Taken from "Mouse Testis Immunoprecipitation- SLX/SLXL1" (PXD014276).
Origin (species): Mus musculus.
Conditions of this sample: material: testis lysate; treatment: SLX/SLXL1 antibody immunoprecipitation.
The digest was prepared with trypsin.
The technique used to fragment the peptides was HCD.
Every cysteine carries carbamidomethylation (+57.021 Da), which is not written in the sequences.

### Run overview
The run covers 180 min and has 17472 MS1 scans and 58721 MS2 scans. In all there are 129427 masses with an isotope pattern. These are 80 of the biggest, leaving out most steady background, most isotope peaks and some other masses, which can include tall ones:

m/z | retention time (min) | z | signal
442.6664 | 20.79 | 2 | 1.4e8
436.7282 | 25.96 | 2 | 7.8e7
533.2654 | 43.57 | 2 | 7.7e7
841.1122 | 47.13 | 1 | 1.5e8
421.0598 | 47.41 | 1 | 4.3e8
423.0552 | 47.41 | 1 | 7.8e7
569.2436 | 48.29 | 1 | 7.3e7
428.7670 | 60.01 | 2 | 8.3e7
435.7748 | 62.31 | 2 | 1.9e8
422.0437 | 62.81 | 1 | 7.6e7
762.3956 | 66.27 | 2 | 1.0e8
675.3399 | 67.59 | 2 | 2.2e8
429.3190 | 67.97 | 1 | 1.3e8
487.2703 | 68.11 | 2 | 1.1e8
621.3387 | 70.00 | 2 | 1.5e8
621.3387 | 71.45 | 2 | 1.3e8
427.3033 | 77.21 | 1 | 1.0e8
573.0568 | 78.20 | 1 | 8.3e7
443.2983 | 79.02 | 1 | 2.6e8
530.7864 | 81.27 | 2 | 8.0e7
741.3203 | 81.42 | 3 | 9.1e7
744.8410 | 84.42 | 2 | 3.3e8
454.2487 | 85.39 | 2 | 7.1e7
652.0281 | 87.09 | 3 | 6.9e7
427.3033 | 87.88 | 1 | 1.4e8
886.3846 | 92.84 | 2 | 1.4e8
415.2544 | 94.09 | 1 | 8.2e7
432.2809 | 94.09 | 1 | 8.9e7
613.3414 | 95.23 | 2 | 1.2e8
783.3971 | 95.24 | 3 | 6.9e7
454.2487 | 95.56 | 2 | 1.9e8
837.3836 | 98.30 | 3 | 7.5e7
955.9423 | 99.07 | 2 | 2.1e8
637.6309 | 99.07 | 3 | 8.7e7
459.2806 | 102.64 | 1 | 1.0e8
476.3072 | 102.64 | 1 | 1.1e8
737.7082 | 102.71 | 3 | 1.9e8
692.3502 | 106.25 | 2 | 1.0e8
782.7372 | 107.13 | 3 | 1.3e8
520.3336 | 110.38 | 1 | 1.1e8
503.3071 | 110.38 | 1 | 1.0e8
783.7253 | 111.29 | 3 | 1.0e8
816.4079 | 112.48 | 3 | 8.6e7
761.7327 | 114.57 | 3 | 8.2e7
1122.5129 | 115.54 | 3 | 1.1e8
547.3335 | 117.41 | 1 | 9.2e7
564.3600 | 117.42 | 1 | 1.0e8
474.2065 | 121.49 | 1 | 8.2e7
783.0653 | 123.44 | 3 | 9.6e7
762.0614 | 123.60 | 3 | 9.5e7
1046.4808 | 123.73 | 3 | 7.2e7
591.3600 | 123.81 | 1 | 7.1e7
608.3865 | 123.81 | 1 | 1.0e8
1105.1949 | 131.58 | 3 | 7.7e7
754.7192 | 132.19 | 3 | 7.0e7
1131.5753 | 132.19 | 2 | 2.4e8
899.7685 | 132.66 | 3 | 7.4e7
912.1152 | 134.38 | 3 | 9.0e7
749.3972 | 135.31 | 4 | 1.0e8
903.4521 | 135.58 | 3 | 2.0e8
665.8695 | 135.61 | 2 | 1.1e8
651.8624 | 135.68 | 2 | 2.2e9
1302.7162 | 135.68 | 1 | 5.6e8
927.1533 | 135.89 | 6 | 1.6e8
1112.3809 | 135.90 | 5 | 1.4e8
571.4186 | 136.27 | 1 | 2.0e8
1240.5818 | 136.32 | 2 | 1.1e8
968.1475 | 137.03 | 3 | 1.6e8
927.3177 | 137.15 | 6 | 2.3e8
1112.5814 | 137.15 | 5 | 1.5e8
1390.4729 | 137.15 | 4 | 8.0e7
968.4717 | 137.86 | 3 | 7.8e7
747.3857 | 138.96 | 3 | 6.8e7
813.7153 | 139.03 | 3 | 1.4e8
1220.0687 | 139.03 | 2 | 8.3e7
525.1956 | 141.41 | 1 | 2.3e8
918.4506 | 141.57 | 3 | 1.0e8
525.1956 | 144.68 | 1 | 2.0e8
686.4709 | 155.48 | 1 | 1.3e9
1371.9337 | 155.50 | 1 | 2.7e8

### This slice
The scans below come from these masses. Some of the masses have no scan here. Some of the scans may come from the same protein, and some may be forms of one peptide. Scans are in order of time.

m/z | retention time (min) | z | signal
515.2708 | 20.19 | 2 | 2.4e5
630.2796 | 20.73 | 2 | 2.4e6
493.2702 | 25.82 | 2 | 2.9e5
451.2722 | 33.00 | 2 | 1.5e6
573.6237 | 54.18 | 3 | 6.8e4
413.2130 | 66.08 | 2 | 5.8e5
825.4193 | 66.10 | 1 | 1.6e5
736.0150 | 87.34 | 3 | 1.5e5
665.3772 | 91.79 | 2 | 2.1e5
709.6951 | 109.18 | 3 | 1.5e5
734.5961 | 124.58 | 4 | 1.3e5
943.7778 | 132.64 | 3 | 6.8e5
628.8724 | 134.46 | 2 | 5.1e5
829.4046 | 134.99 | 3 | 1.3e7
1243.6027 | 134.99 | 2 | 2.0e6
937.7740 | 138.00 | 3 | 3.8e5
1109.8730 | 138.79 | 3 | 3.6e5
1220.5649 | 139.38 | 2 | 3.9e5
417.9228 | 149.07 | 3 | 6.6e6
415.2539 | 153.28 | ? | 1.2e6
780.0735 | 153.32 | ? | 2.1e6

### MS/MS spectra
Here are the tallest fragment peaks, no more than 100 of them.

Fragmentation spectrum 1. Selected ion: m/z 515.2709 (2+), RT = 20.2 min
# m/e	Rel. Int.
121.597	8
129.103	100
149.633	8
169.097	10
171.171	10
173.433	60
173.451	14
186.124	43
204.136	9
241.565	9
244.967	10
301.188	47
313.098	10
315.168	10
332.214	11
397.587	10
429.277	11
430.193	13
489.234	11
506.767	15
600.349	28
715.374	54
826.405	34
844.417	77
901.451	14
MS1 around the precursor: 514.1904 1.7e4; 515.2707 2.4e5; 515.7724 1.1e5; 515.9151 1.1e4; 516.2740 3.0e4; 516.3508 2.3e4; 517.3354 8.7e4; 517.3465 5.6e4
Peak assignments: 129.103 [y1-H2O] | 169.097 [b2-NH3] | 186.124 [b2] | 204.136 [y2] | 301.188 [y3] | 315.168 [b3] | 429.277 [y4] | 430.193 [b4] | 600.349 [y6] | 715.374 [y7] | 826.405 [b8] | 844.417 [y8]
Putative IDs:
* GKEDGNKPGK: 0.99
Source protein: Immunoglobulin G-binding protein A (spa, P38507, Staphylococcus aureus), a common contaminant

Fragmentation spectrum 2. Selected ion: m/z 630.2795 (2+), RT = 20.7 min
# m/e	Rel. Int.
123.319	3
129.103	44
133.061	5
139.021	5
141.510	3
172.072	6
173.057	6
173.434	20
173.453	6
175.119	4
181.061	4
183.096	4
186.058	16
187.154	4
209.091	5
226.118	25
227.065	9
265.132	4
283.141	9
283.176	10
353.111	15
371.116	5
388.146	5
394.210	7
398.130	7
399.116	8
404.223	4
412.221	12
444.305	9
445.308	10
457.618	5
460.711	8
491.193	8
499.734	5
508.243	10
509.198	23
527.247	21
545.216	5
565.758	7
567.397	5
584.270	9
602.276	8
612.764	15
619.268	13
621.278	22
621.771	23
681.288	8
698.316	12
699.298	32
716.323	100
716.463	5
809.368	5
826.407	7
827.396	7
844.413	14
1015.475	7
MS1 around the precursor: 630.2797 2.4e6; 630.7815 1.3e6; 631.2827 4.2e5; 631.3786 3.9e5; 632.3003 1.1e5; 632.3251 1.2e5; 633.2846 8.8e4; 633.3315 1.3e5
Peak assignments: 133.061 [y1] | 172.072 [y2-H2O] | 173.057 [y2-NH3] | 227.065 [b2-H2O] | 283.176 [internal KPG] | 398.130 [b4-H2O] | 399.116 [b4-NH3] | 412.221 [internal PGKE] | 499.734 [y10-NH3^2+] | 508.243 [y10^2+] | 527.247 [internal PGKED] | 545.216 [y5-NH3] | 565.758 [y11^2+] | 584.270 [internal PGKEDG] | 619.268 [y6] | 621.278 [precursor-H2O^2+] | 621.771 [precursor-NH3^2+] | 681.288 [b7-NH3] | 698.316 [b7] | 699.298 [y7-NH3] | 716.323 [y7] | 809.368 [b8-NH3] | 826.407 [b8] | 827.396 [y8-NH3] | 844.413 [y8] | 1015.475 [y10]
Putative IDs:
* EDGNKPGKEDGN: 0.99
Source protein: Immunoglobulin G-binding protein A (spa, P38507, Staphylococcus aureus), a common contaminant

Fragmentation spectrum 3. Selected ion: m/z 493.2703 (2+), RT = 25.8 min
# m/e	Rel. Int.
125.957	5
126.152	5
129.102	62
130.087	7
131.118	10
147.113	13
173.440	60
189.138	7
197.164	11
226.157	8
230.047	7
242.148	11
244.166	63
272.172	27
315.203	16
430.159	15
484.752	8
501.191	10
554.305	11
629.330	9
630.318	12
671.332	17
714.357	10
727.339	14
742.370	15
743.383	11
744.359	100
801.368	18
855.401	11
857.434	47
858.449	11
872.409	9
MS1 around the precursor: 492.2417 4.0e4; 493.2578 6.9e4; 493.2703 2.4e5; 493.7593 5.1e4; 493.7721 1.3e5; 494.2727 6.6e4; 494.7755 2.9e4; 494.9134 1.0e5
Peak assignments: 129.102 [y1-H2O] | 130.087 [y1-NH3] | 147.113 [y1] | 226.157 [y2-H2O] | 244.166 [y2] | 315.203 [y3] | 430.159 [internal N[Deamidated]DAQ] | 484.752 [precursor-NH3^2+] | 629.330 [y6] | 671.332 [b6] | 727.339 [y7-NH3] | 742.370 [b7] | 744.359 [y7] | 857.434 [y8]
Putative IDs:
* KLN[Deamidated]DAQAPK: 0.75
* KLNDAQ[Deamidated]APK: 0.20
Localization is not certain.
Source protein: Immunoglobulin G-binding protein A (spa, P38507, Staphylococcus aureus), a common contaminant

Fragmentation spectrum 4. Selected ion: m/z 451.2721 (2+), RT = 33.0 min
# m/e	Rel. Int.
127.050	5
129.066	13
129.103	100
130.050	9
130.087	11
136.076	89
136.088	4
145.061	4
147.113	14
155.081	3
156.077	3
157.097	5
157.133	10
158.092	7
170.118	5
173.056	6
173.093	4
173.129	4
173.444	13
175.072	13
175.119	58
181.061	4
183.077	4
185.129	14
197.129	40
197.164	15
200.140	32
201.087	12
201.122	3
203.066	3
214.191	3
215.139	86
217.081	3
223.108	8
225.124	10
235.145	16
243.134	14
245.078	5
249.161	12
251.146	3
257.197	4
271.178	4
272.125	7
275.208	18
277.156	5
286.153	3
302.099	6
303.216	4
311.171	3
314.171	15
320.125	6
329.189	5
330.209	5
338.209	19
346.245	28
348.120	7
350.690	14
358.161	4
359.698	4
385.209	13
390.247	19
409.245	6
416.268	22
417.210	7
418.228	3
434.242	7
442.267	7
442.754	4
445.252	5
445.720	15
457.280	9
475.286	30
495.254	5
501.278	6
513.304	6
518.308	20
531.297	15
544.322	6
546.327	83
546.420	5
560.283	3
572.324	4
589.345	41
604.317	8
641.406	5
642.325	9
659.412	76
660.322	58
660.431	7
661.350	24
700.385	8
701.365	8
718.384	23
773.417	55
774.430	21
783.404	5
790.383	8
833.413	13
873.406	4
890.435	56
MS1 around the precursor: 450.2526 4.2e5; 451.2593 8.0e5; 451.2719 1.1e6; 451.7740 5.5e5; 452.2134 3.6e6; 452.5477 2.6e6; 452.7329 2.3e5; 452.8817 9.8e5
Peak assignments: 129.103 [y1-H2O] | 130.087 [y1-NH3] | 147.113 [y1] | 215.139 [a2] | 225.124 [b2-H2O] | 243.134 [b2] | 257.197 [y2-H2O] | 272.125 [internal AEA] | 275.208 [y2] | 314.171 [internal LAE] | 330.209 [y6^2+] | 338.209 [b3-H2O] | 346.245 [y3] | 385.209 [internal LAEA] | 409.245 [b4-H2O] | 442.267 [precursor-H2O^2+] | 442.754 [precursor-NH3^2+] | 457.280 [y4-H2O] | 475.286 [y4] | 546.327 [y5] | 641.406 [y6-H2O] | 659.412 [y6]
Putative IDs:
* EILAEAKK: 0.99
Source protein: Immunoglobulin G-binding protein A (spa, P38507, Staphylococcus aureus), a common contaminant

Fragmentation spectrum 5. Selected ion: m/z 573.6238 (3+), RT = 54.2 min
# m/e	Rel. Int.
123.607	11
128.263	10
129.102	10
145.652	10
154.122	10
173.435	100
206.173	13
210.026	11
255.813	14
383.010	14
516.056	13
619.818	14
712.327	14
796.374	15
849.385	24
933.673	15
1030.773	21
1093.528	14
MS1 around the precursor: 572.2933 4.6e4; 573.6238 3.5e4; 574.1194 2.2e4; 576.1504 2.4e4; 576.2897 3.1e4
Peak assignments: 712.327 [y6] | 849.385 [y7] | 1093.528 [y9]
Putative IDs:
* KPASELLMHTGESYR: 0.60
Source protein: MYCBP-associated protein (Mycbpap, Q5SUV2), if the peptide is right

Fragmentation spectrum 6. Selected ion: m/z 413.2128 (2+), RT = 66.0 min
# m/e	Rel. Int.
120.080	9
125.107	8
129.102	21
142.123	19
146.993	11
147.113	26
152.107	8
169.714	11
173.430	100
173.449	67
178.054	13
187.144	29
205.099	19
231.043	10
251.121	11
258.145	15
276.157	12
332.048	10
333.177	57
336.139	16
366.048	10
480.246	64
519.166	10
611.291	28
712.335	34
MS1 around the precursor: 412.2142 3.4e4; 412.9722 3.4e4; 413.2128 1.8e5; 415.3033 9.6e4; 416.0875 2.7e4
Peak assignments: 120.080 [imm(F)] | 129.102 [y1-H2O] | 147.113 [y1] | 187.144 [a2] | 258.145 [y2-H2O] | 276.157 [y2] | 336.139 [internal GFM] | 611.291 [y5] | 712.335 [y6]
Putative IDs:
* LTGFMEK: 0.95
Source protein: StAR-related lipid transfer protein 8 (Stard8, Q8K031)

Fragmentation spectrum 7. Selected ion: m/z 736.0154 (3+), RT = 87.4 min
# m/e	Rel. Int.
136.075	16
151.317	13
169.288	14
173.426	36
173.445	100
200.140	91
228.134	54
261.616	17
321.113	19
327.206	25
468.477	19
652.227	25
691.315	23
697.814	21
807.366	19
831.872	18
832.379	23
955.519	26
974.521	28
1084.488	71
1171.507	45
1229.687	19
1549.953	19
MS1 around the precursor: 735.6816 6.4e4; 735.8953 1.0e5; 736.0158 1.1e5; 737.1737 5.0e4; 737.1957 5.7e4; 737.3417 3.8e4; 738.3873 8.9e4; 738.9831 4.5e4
Peak assignments: 136.075 [imm(Y)] | 200.140 [a2] | 228.134 [b2] | 327.206 [b3] | 697.814 [y12-H2O^2+] | 831.872 [y14^2+] | 832.379 [y14^2+ isotope] | 1084.488 [y9] | 1171.507 [y10]
Putative IDs:
* NLVSEYSQLSPHQEMDTAR selected as M+1: 0.90
Source protein: MYCBP-associated protein (Mycbpap, Q5SUV2)

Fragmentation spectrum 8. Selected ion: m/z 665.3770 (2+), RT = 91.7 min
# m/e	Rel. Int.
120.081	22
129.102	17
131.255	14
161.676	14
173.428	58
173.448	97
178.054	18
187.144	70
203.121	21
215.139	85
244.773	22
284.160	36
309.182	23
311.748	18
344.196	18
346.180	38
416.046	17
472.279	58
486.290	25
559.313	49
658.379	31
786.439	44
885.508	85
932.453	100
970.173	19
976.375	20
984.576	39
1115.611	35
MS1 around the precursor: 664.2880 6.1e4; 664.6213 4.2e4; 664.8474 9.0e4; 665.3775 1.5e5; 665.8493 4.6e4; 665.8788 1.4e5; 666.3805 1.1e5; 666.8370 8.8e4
Peak assignments: 129.102 [y1-H2O] | 187.144 [a2] | 215.139 [b2] | 284.160 [internal VSP] | 346.180 [b3] | 472.279 [y4] | 559.313 [y5] | 658.379 [y6] | 786.439 [y7] | 885.508 [y8] | 984.576 [y9] | 1115.611 [y10]
Putative IDs:
* TLMVVQVSPVEK: 0.99
Source protein: Kinesin-like protein KIFC3 (Kifc3, O35231)

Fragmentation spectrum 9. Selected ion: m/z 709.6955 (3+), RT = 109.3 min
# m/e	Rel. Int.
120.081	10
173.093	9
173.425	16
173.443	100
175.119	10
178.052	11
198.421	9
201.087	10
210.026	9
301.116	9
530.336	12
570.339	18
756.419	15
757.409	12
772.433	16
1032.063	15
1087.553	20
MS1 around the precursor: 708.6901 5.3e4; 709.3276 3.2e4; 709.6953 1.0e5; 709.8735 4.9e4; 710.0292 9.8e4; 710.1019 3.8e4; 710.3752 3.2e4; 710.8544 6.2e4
Peak assignments: 173.093 [a2] | 175.119 [y1] | 201.087 [b2] | 530.336 [y4] | 772.433 [y6] | 1087.553 [y9]
Putative IDs:
* AEIGQAIEEVNSNNQELLR: 0.90
Source protein: Kinesin-like protein KIFC3 (Kifc3, O35231)

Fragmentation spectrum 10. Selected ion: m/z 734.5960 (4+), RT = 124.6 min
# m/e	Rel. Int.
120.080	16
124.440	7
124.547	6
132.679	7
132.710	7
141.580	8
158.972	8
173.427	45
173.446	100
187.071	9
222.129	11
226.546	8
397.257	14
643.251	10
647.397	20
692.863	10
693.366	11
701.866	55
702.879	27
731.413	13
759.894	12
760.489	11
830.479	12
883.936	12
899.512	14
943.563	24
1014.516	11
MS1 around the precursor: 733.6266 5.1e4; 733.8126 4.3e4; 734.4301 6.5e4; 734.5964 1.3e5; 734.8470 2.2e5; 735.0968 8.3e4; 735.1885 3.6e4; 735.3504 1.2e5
Peak assignments: 120.080 [imm(F)] | 397.257 [y3] | 647.397 [y5] | 692.863 [y12-H2O^2+] | 693.366 [y12-NH3^2+] | 701.866 [y12^2+] | 760.489 [y6] | 943.563 [y8-NH3]
Putative IDs:
* EDGEGPEATNAVTFDPDDDSIIHLLHK: 0.60
Source protein: Kinesin-like protein KIFC3 (Kifc3, O35231), if the peptide is right

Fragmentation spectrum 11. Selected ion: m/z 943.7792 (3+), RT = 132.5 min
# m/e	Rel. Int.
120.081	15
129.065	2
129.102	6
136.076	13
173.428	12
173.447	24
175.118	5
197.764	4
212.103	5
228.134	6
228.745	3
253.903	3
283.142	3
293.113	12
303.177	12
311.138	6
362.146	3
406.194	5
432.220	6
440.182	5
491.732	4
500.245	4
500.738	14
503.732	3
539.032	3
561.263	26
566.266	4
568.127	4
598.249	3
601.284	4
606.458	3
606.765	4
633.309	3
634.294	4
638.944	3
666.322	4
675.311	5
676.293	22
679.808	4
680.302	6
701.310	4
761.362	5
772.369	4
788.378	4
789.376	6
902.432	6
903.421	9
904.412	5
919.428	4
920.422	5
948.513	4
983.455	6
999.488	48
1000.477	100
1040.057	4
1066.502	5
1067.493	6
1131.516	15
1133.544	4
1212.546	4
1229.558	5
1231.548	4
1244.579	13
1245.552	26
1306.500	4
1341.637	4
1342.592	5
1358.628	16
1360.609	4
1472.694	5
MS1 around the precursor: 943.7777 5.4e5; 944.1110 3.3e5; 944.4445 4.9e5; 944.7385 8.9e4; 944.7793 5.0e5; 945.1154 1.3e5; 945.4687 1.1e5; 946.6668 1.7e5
Peak assignments: 120.081 [imm(F)] | 136.076 [imm(Y)] | 175.118 [y1] | 212.103 [internal PN] | 228.134 [internal LN] | 293.113 [internal YE] | 303.177 [y2] | 311.138 [internal FY] | 432.220 [y3] | 440.182 [internal FYE] | 491.732 [y8-H2O^2+] | 500.738 [y8^2+] | 561.263 [y4] | 566.266 [y9^2+] | 606.765 [b10-NH3^2+] | 633.309 [b5] | 676.293 [y5] | 679.808 [b11^2+] | 761.362 [b6] | 789.376 [y6] | 903.421 [y7] | 919.428 [b8] | 983.455 [y8-NH3] | 1000.477 [y8] | 1066.502 [b9] | 1131.516 [y9] | 1212.546 [b10-NH3] | 1229.558 [b10] | 1245.552 [y10] | 1341.637 [y22^2+] | 1358.628 [b11]
Putative IDs:
* FNKDQQSAFYEILNMPNLN[Deamidated]EEQR: 0.98
Source protein: Immunoglobulin G-binding protein A (spa, P38507, Staphylococcus aureus), a common contaminant

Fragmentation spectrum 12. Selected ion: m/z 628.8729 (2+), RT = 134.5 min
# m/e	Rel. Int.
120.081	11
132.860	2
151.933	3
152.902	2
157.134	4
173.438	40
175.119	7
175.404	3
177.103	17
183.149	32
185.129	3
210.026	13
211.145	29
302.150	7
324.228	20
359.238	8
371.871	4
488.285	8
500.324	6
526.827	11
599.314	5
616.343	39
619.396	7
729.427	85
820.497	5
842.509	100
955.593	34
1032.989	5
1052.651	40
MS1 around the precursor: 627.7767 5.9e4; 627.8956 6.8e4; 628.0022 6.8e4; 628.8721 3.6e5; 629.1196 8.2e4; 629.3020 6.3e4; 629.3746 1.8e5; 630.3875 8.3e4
Peak assignments: 120.081 [imm(F)] | 157.134 [internal AL-CO] | 175.119 [y1] | 177.103 [a2] | 183.149 [internal PL-CO] | 185.129 [internal AL] | 211.145 [internal PL] | 302.150 [b3] | 324.228 [internal PLL] | 359.238 [y3] | 488.285 [y4] | 526.827 [y9^2+] | 599.314 [y5-NH3] | 616.343 [y5] | 729.427 [y6] | 842.509 [y7] | 955.593 [y8] | 1052.651 [y9]
Putative IDs:
* GFPLLLQEALR: 0.99
Source protein: Kinesin-like protein KIFC3 (Kifc3, O35231)

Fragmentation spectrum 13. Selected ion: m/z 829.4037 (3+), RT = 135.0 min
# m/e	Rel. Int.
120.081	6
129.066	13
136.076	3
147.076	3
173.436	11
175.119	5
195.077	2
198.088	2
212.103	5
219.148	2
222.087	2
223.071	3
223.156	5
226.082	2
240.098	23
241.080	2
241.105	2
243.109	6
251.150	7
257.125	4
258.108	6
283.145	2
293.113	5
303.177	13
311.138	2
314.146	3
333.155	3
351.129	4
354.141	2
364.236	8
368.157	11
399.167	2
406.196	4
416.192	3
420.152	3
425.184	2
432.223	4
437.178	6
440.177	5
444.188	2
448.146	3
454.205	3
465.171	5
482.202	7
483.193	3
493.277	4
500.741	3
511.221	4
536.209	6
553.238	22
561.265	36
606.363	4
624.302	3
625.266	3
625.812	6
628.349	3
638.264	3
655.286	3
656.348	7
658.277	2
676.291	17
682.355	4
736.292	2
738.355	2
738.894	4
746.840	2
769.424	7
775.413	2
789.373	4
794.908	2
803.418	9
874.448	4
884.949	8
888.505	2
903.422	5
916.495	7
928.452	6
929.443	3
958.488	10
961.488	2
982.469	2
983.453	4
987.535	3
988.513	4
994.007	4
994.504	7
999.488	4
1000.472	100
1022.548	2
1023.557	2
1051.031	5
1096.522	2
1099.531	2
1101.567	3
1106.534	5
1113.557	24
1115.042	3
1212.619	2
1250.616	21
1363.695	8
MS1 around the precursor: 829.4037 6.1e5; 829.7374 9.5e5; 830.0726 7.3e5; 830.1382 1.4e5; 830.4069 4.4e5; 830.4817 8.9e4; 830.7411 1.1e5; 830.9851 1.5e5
Peak assignments: 120.081 [imm(F)] | 136.076 [imm(Y)] | 175.119 [y1] | 212.103 [internal PN] | 223.156 [internal LH-CO] | 240.098 [b2-H2O] | 241.080 [b2-NH3] | 243.109 [internal QN] | 251.150 [internal LH] | 257.125 [internal QQ] | 258.108 [b2] | 283.145 [internal FY-CO] | 293.113 [internal YE] | 303.177 [y2] | 311.138 [internal FY] | 314.146 [internal QNA] | 333.155 [internal NAF] | 364.236 [internal ILH] | 368.157 [b3-H2O] | 406.196 [internal YEI] | 432.223 [y3] | 482.202 [b4-H2O] | 483.193 [b4-NH3] | 493.277 [internal EILH] | 500.741 [y8^2+] | 511.221 [internal AFYE] | 553.238 [b5-H2O] | 561.265 [y4] | 625.812 [y10^2+] | 658.277 [y5-H2O] | 676.291 [y5] | 682.355 [y11^2+] | 738.894 [y12^2+] | 789.373 [y6] | 794.908 [y13-NH3^2+] | 803.418 [y13^2+] | 884.949 [y14^2+] | 903.422 [y7] | 958.488 [y15^2+] | 982.469 [y8-H2O] | 983.453 [y8-NH3] | 994.007 [y16^2+] | 994.504 [y16^2+ isotope] | 1000.472 [y8] | 1051.031 [y17^2+] | 1096.522 [y9-NH3] | 1106.534 [y18-NH3^2+] | 1113.557 [y9] | 1115.042 [y18^2+] | 1250.616 [y10] | 1363.695 [y11]
Putative IDs:
* EQQNAFYEILHLPNLN[Deamidated]EEQR: 0.99
Source protein: Immunoglobulin G-binding protein A (spa, P38507, Staphylococcus aureus), a common contaminant

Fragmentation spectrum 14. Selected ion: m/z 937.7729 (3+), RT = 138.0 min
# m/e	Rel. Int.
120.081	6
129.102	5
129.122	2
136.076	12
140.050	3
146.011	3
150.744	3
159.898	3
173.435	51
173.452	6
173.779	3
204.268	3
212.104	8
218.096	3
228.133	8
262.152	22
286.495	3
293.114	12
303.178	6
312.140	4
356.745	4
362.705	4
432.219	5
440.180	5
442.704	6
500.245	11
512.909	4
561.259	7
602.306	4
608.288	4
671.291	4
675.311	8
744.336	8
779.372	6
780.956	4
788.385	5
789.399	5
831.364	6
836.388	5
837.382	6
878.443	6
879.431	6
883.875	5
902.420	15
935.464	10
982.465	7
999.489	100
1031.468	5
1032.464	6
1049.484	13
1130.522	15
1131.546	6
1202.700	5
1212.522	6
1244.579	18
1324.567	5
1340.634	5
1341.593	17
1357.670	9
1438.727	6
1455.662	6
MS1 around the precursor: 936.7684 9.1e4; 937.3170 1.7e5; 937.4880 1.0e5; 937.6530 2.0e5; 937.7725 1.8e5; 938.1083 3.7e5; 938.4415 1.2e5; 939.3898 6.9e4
Peak assignments: 120.081 [imm(F)] | 136.076 [imm(Y)] | 212.104 [internal PN] | 228.133 [internal LN] | 293.114 [internal YE] | 303.178 [y2] | 432.219 [y3] | 440.180 [internal FYE] | 442.704 [b8-H2O^2+] | 500.245 [y8^2+] | 561.259 [y4] | 671.291 [b11^2+] | 675.311 [y5] | 744.336 [b6] | 788.385 [y6] | 831.364 [b7] | 902.420 [y7] | 982.465 [y8-NH3] | 999.489 [y8] | 1031.468 [b9-H2O] | 1032.464 [b9-H2O isotope] | 1049.484 [b9] | 1130.522 [y9] | 1212.522 [b10] | 1244.579 [y10] | 1324.567 [b11-NH3] | 1340.634 [y11-NH3] | 1341.593 [b11] | 1357.670 [y11]
Putative IDs:
* FN[Ammonia-loss]KDQQSAFYEILNMPNLNEEQR: 0.45
* FNKDQ[Ammonia-loss]QSAFYEILNMPNLNEEQR: 0.15
* FNKDQQ[Ammonia-loss]SAFYEILNMPNLNEEQR: 0.15
Localization is not certain.
Source protein: Immunoglobulin G-binding protein A (spa, P38507, Staphylococcus aureus), a common contaminant, if the peptide is right

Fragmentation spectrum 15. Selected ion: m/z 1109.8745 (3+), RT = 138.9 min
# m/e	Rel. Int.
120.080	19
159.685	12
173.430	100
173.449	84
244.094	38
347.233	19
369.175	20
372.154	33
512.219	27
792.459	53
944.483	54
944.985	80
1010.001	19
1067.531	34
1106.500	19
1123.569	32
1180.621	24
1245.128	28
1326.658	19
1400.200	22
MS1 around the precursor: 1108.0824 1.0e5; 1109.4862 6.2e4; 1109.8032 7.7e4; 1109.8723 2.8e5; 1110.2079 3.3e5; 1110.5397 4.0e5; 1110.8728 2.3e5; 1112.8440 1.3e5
Peak assignments: 120.080 [imm(F)] | 244.094 [b2] | 347.233 [y3] | 372.154 [b3] | 512.219 [b5-H2O] | 792.459 [y7] | 944.483 [y16^2+] | 944.985 [y16^2+ isotope] | 1010.001 [y17^2+] | 1123.569 [y19^2+]
Putative IDs:
* DQQSAFYEILNMPNLNEEQRN[Deamidated]GFIQSLK: 0.65
* DQQSAFYEILNMPN[Deamidated]LNEEQRNGFIQSLK: 0.10
* DQQSAFYEILNMPNLN[Deamidated]EEQRNGFIQSLK: 0.10
Localization is not certain.
Source protein: Immunoglobulin G-binding protein A (spa, P38507, Staphylococcus aureus), a common contaminant

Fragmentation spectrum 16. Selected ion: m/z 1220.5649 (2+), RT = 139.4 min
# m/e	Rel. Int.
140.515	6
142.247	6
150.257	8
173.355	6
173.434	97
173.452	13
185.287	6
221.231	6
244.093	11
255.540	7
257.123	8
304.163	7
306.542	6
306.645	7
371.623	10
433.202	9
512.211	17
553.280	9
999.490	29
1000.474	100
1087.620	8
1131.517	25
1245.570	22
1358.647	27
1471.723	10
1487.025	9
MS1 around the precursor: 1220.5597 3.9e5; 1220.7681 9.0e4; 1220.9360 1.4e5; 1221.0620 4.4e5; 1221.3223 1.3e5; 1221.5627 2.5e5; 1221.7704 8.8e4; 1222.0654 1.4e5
Against scan 11, the neutral mass is about 389.20 Da lighter. Shared peaks include that scan's y8, y9 and y10.
Peak assignments: 244.093 [b2] | 257.123 [internal QQ] | 304.163 [y2] | 433.202 [y3] | 512.211 [b5-H2O] | 1000.474 [y8] | 1131.517 [y9] | 1245.570 [y10] | 1358.647 [y11] | 1471.723 [y12]
Putative IDs:
* DQQSAFYEILNMPNLNEEQ[Deamidated]R: 0.75
* DQQSAFYEILNMPN[Deamidated]LNEEQR: 0.05
* DQQSAFYEILNMPNLN[Deamidated]EEQR: 0.05
Localization is not certain.
Source protein: Immunoglobulin G-binding protein A (spa, P38507, Staphylococcus aureus), a common contaminant

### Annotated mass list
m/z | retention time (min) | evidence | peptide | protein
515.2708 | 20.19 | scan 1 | GKEDGNKPGK | spa of Staphylococcus aureus, a contaminant
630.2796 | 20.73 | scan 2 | EDGNKPGKEDGN | spa of Staphylococcus aureus, a contaminant
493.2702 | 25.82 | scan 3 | KLN[Deamidated]DAQAPK (site uncertain) | spa of Staphylococcus aureus, a contaminant
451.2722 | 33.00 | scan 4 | EILAEAKK | spa of Staphylococcus aureus, a contaminant
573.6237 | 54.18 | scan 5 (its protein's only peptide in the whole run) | KPASELLMHTGESYR (uncertain) | Mycbpap, if the peptide is right (rests on one peptide)
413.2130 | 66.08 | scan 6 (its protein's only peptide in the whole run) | LTGFMEK | Stard8 (rests on one peptide)
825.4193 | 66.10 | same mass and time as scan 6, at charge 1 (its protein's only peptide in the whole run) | LTGFMEK | Stard8 (rests on one peptide)
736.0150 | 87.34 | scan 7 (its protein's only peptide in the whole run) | NLVSEYSQLSPHQEMDTAR selected as M+1 | Mycbpap (rests on one peptide)
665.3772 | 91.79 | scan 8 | TLMVVQVSPVEK | Kifc3
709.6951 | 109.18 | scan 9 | AEIGQAIEEVNSNNQELLR | Kifc3
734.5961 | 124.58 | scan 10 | EDGEGPEATNAVTFDPDDDSIIHLLHK (uncertain) | Kifc3, if the peptide is right
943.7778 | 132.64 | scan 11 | FNKDQQSAFYEILNMPNLN[Deamidated]EEQR | spa of Staphylococcus aureus, a contaminant
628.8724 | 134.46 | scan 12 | GFPLLLQEALR | Kifc3
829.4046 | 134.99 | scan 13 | EQQNAFYEILHLPNLN[Deamidated]EEQR | spa of Staphylococcus aureus, a contaminant
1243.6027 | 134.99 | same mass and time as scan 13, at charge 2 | EQQNAFYEILHLPNLN[Deamidated]EEQR | spa of Staphylococcus aureus, a contaminant
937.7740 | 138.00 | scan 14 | FN[Ammonia-loss]KDQQSAFYEILNMPNLNEEQR (only a guess) | spa of Staphylococcus aureus, a contaminant, if the peptide is right
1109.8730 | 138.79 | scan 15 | DQQSAFYEILNMPNLNEEQRN[Deamidated]GFIQSLK (site uncertain) | spa of Staphylococcus aureus, a contaminant
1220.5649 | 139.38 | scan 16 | DQQSAFYEILNMPNLNEEQ[Deamidated]R (site uncertain) | spa of Staphylococcus aureus, a contaminant
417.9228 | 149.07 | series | probably an ethoxylated polymer, one of a series with steps of C2H4O | -
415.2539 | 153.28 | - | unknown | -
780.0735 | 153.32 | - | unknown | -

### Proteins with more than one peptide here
- Scans 1, 2, 3, 4, 11, 13, 15 and 16: 8 peptides of Immunoglobulin G-binding protein A (spa, P38507, Staphylococcus aureus), a common contaminant. These scans cover residues 100-130, 219-238, 261-269, 312-319 and 335-348 of its 508 residues. Scan 14 may belong here too.
- Scans 8, 9 and 12: 3 peptides of Kinesin-like protein KIFC3 (Kifc3, O35231). These scans cover residues 389-399, 403-421 and 737-748 of its 824 residues. Scan 10 may belong here too.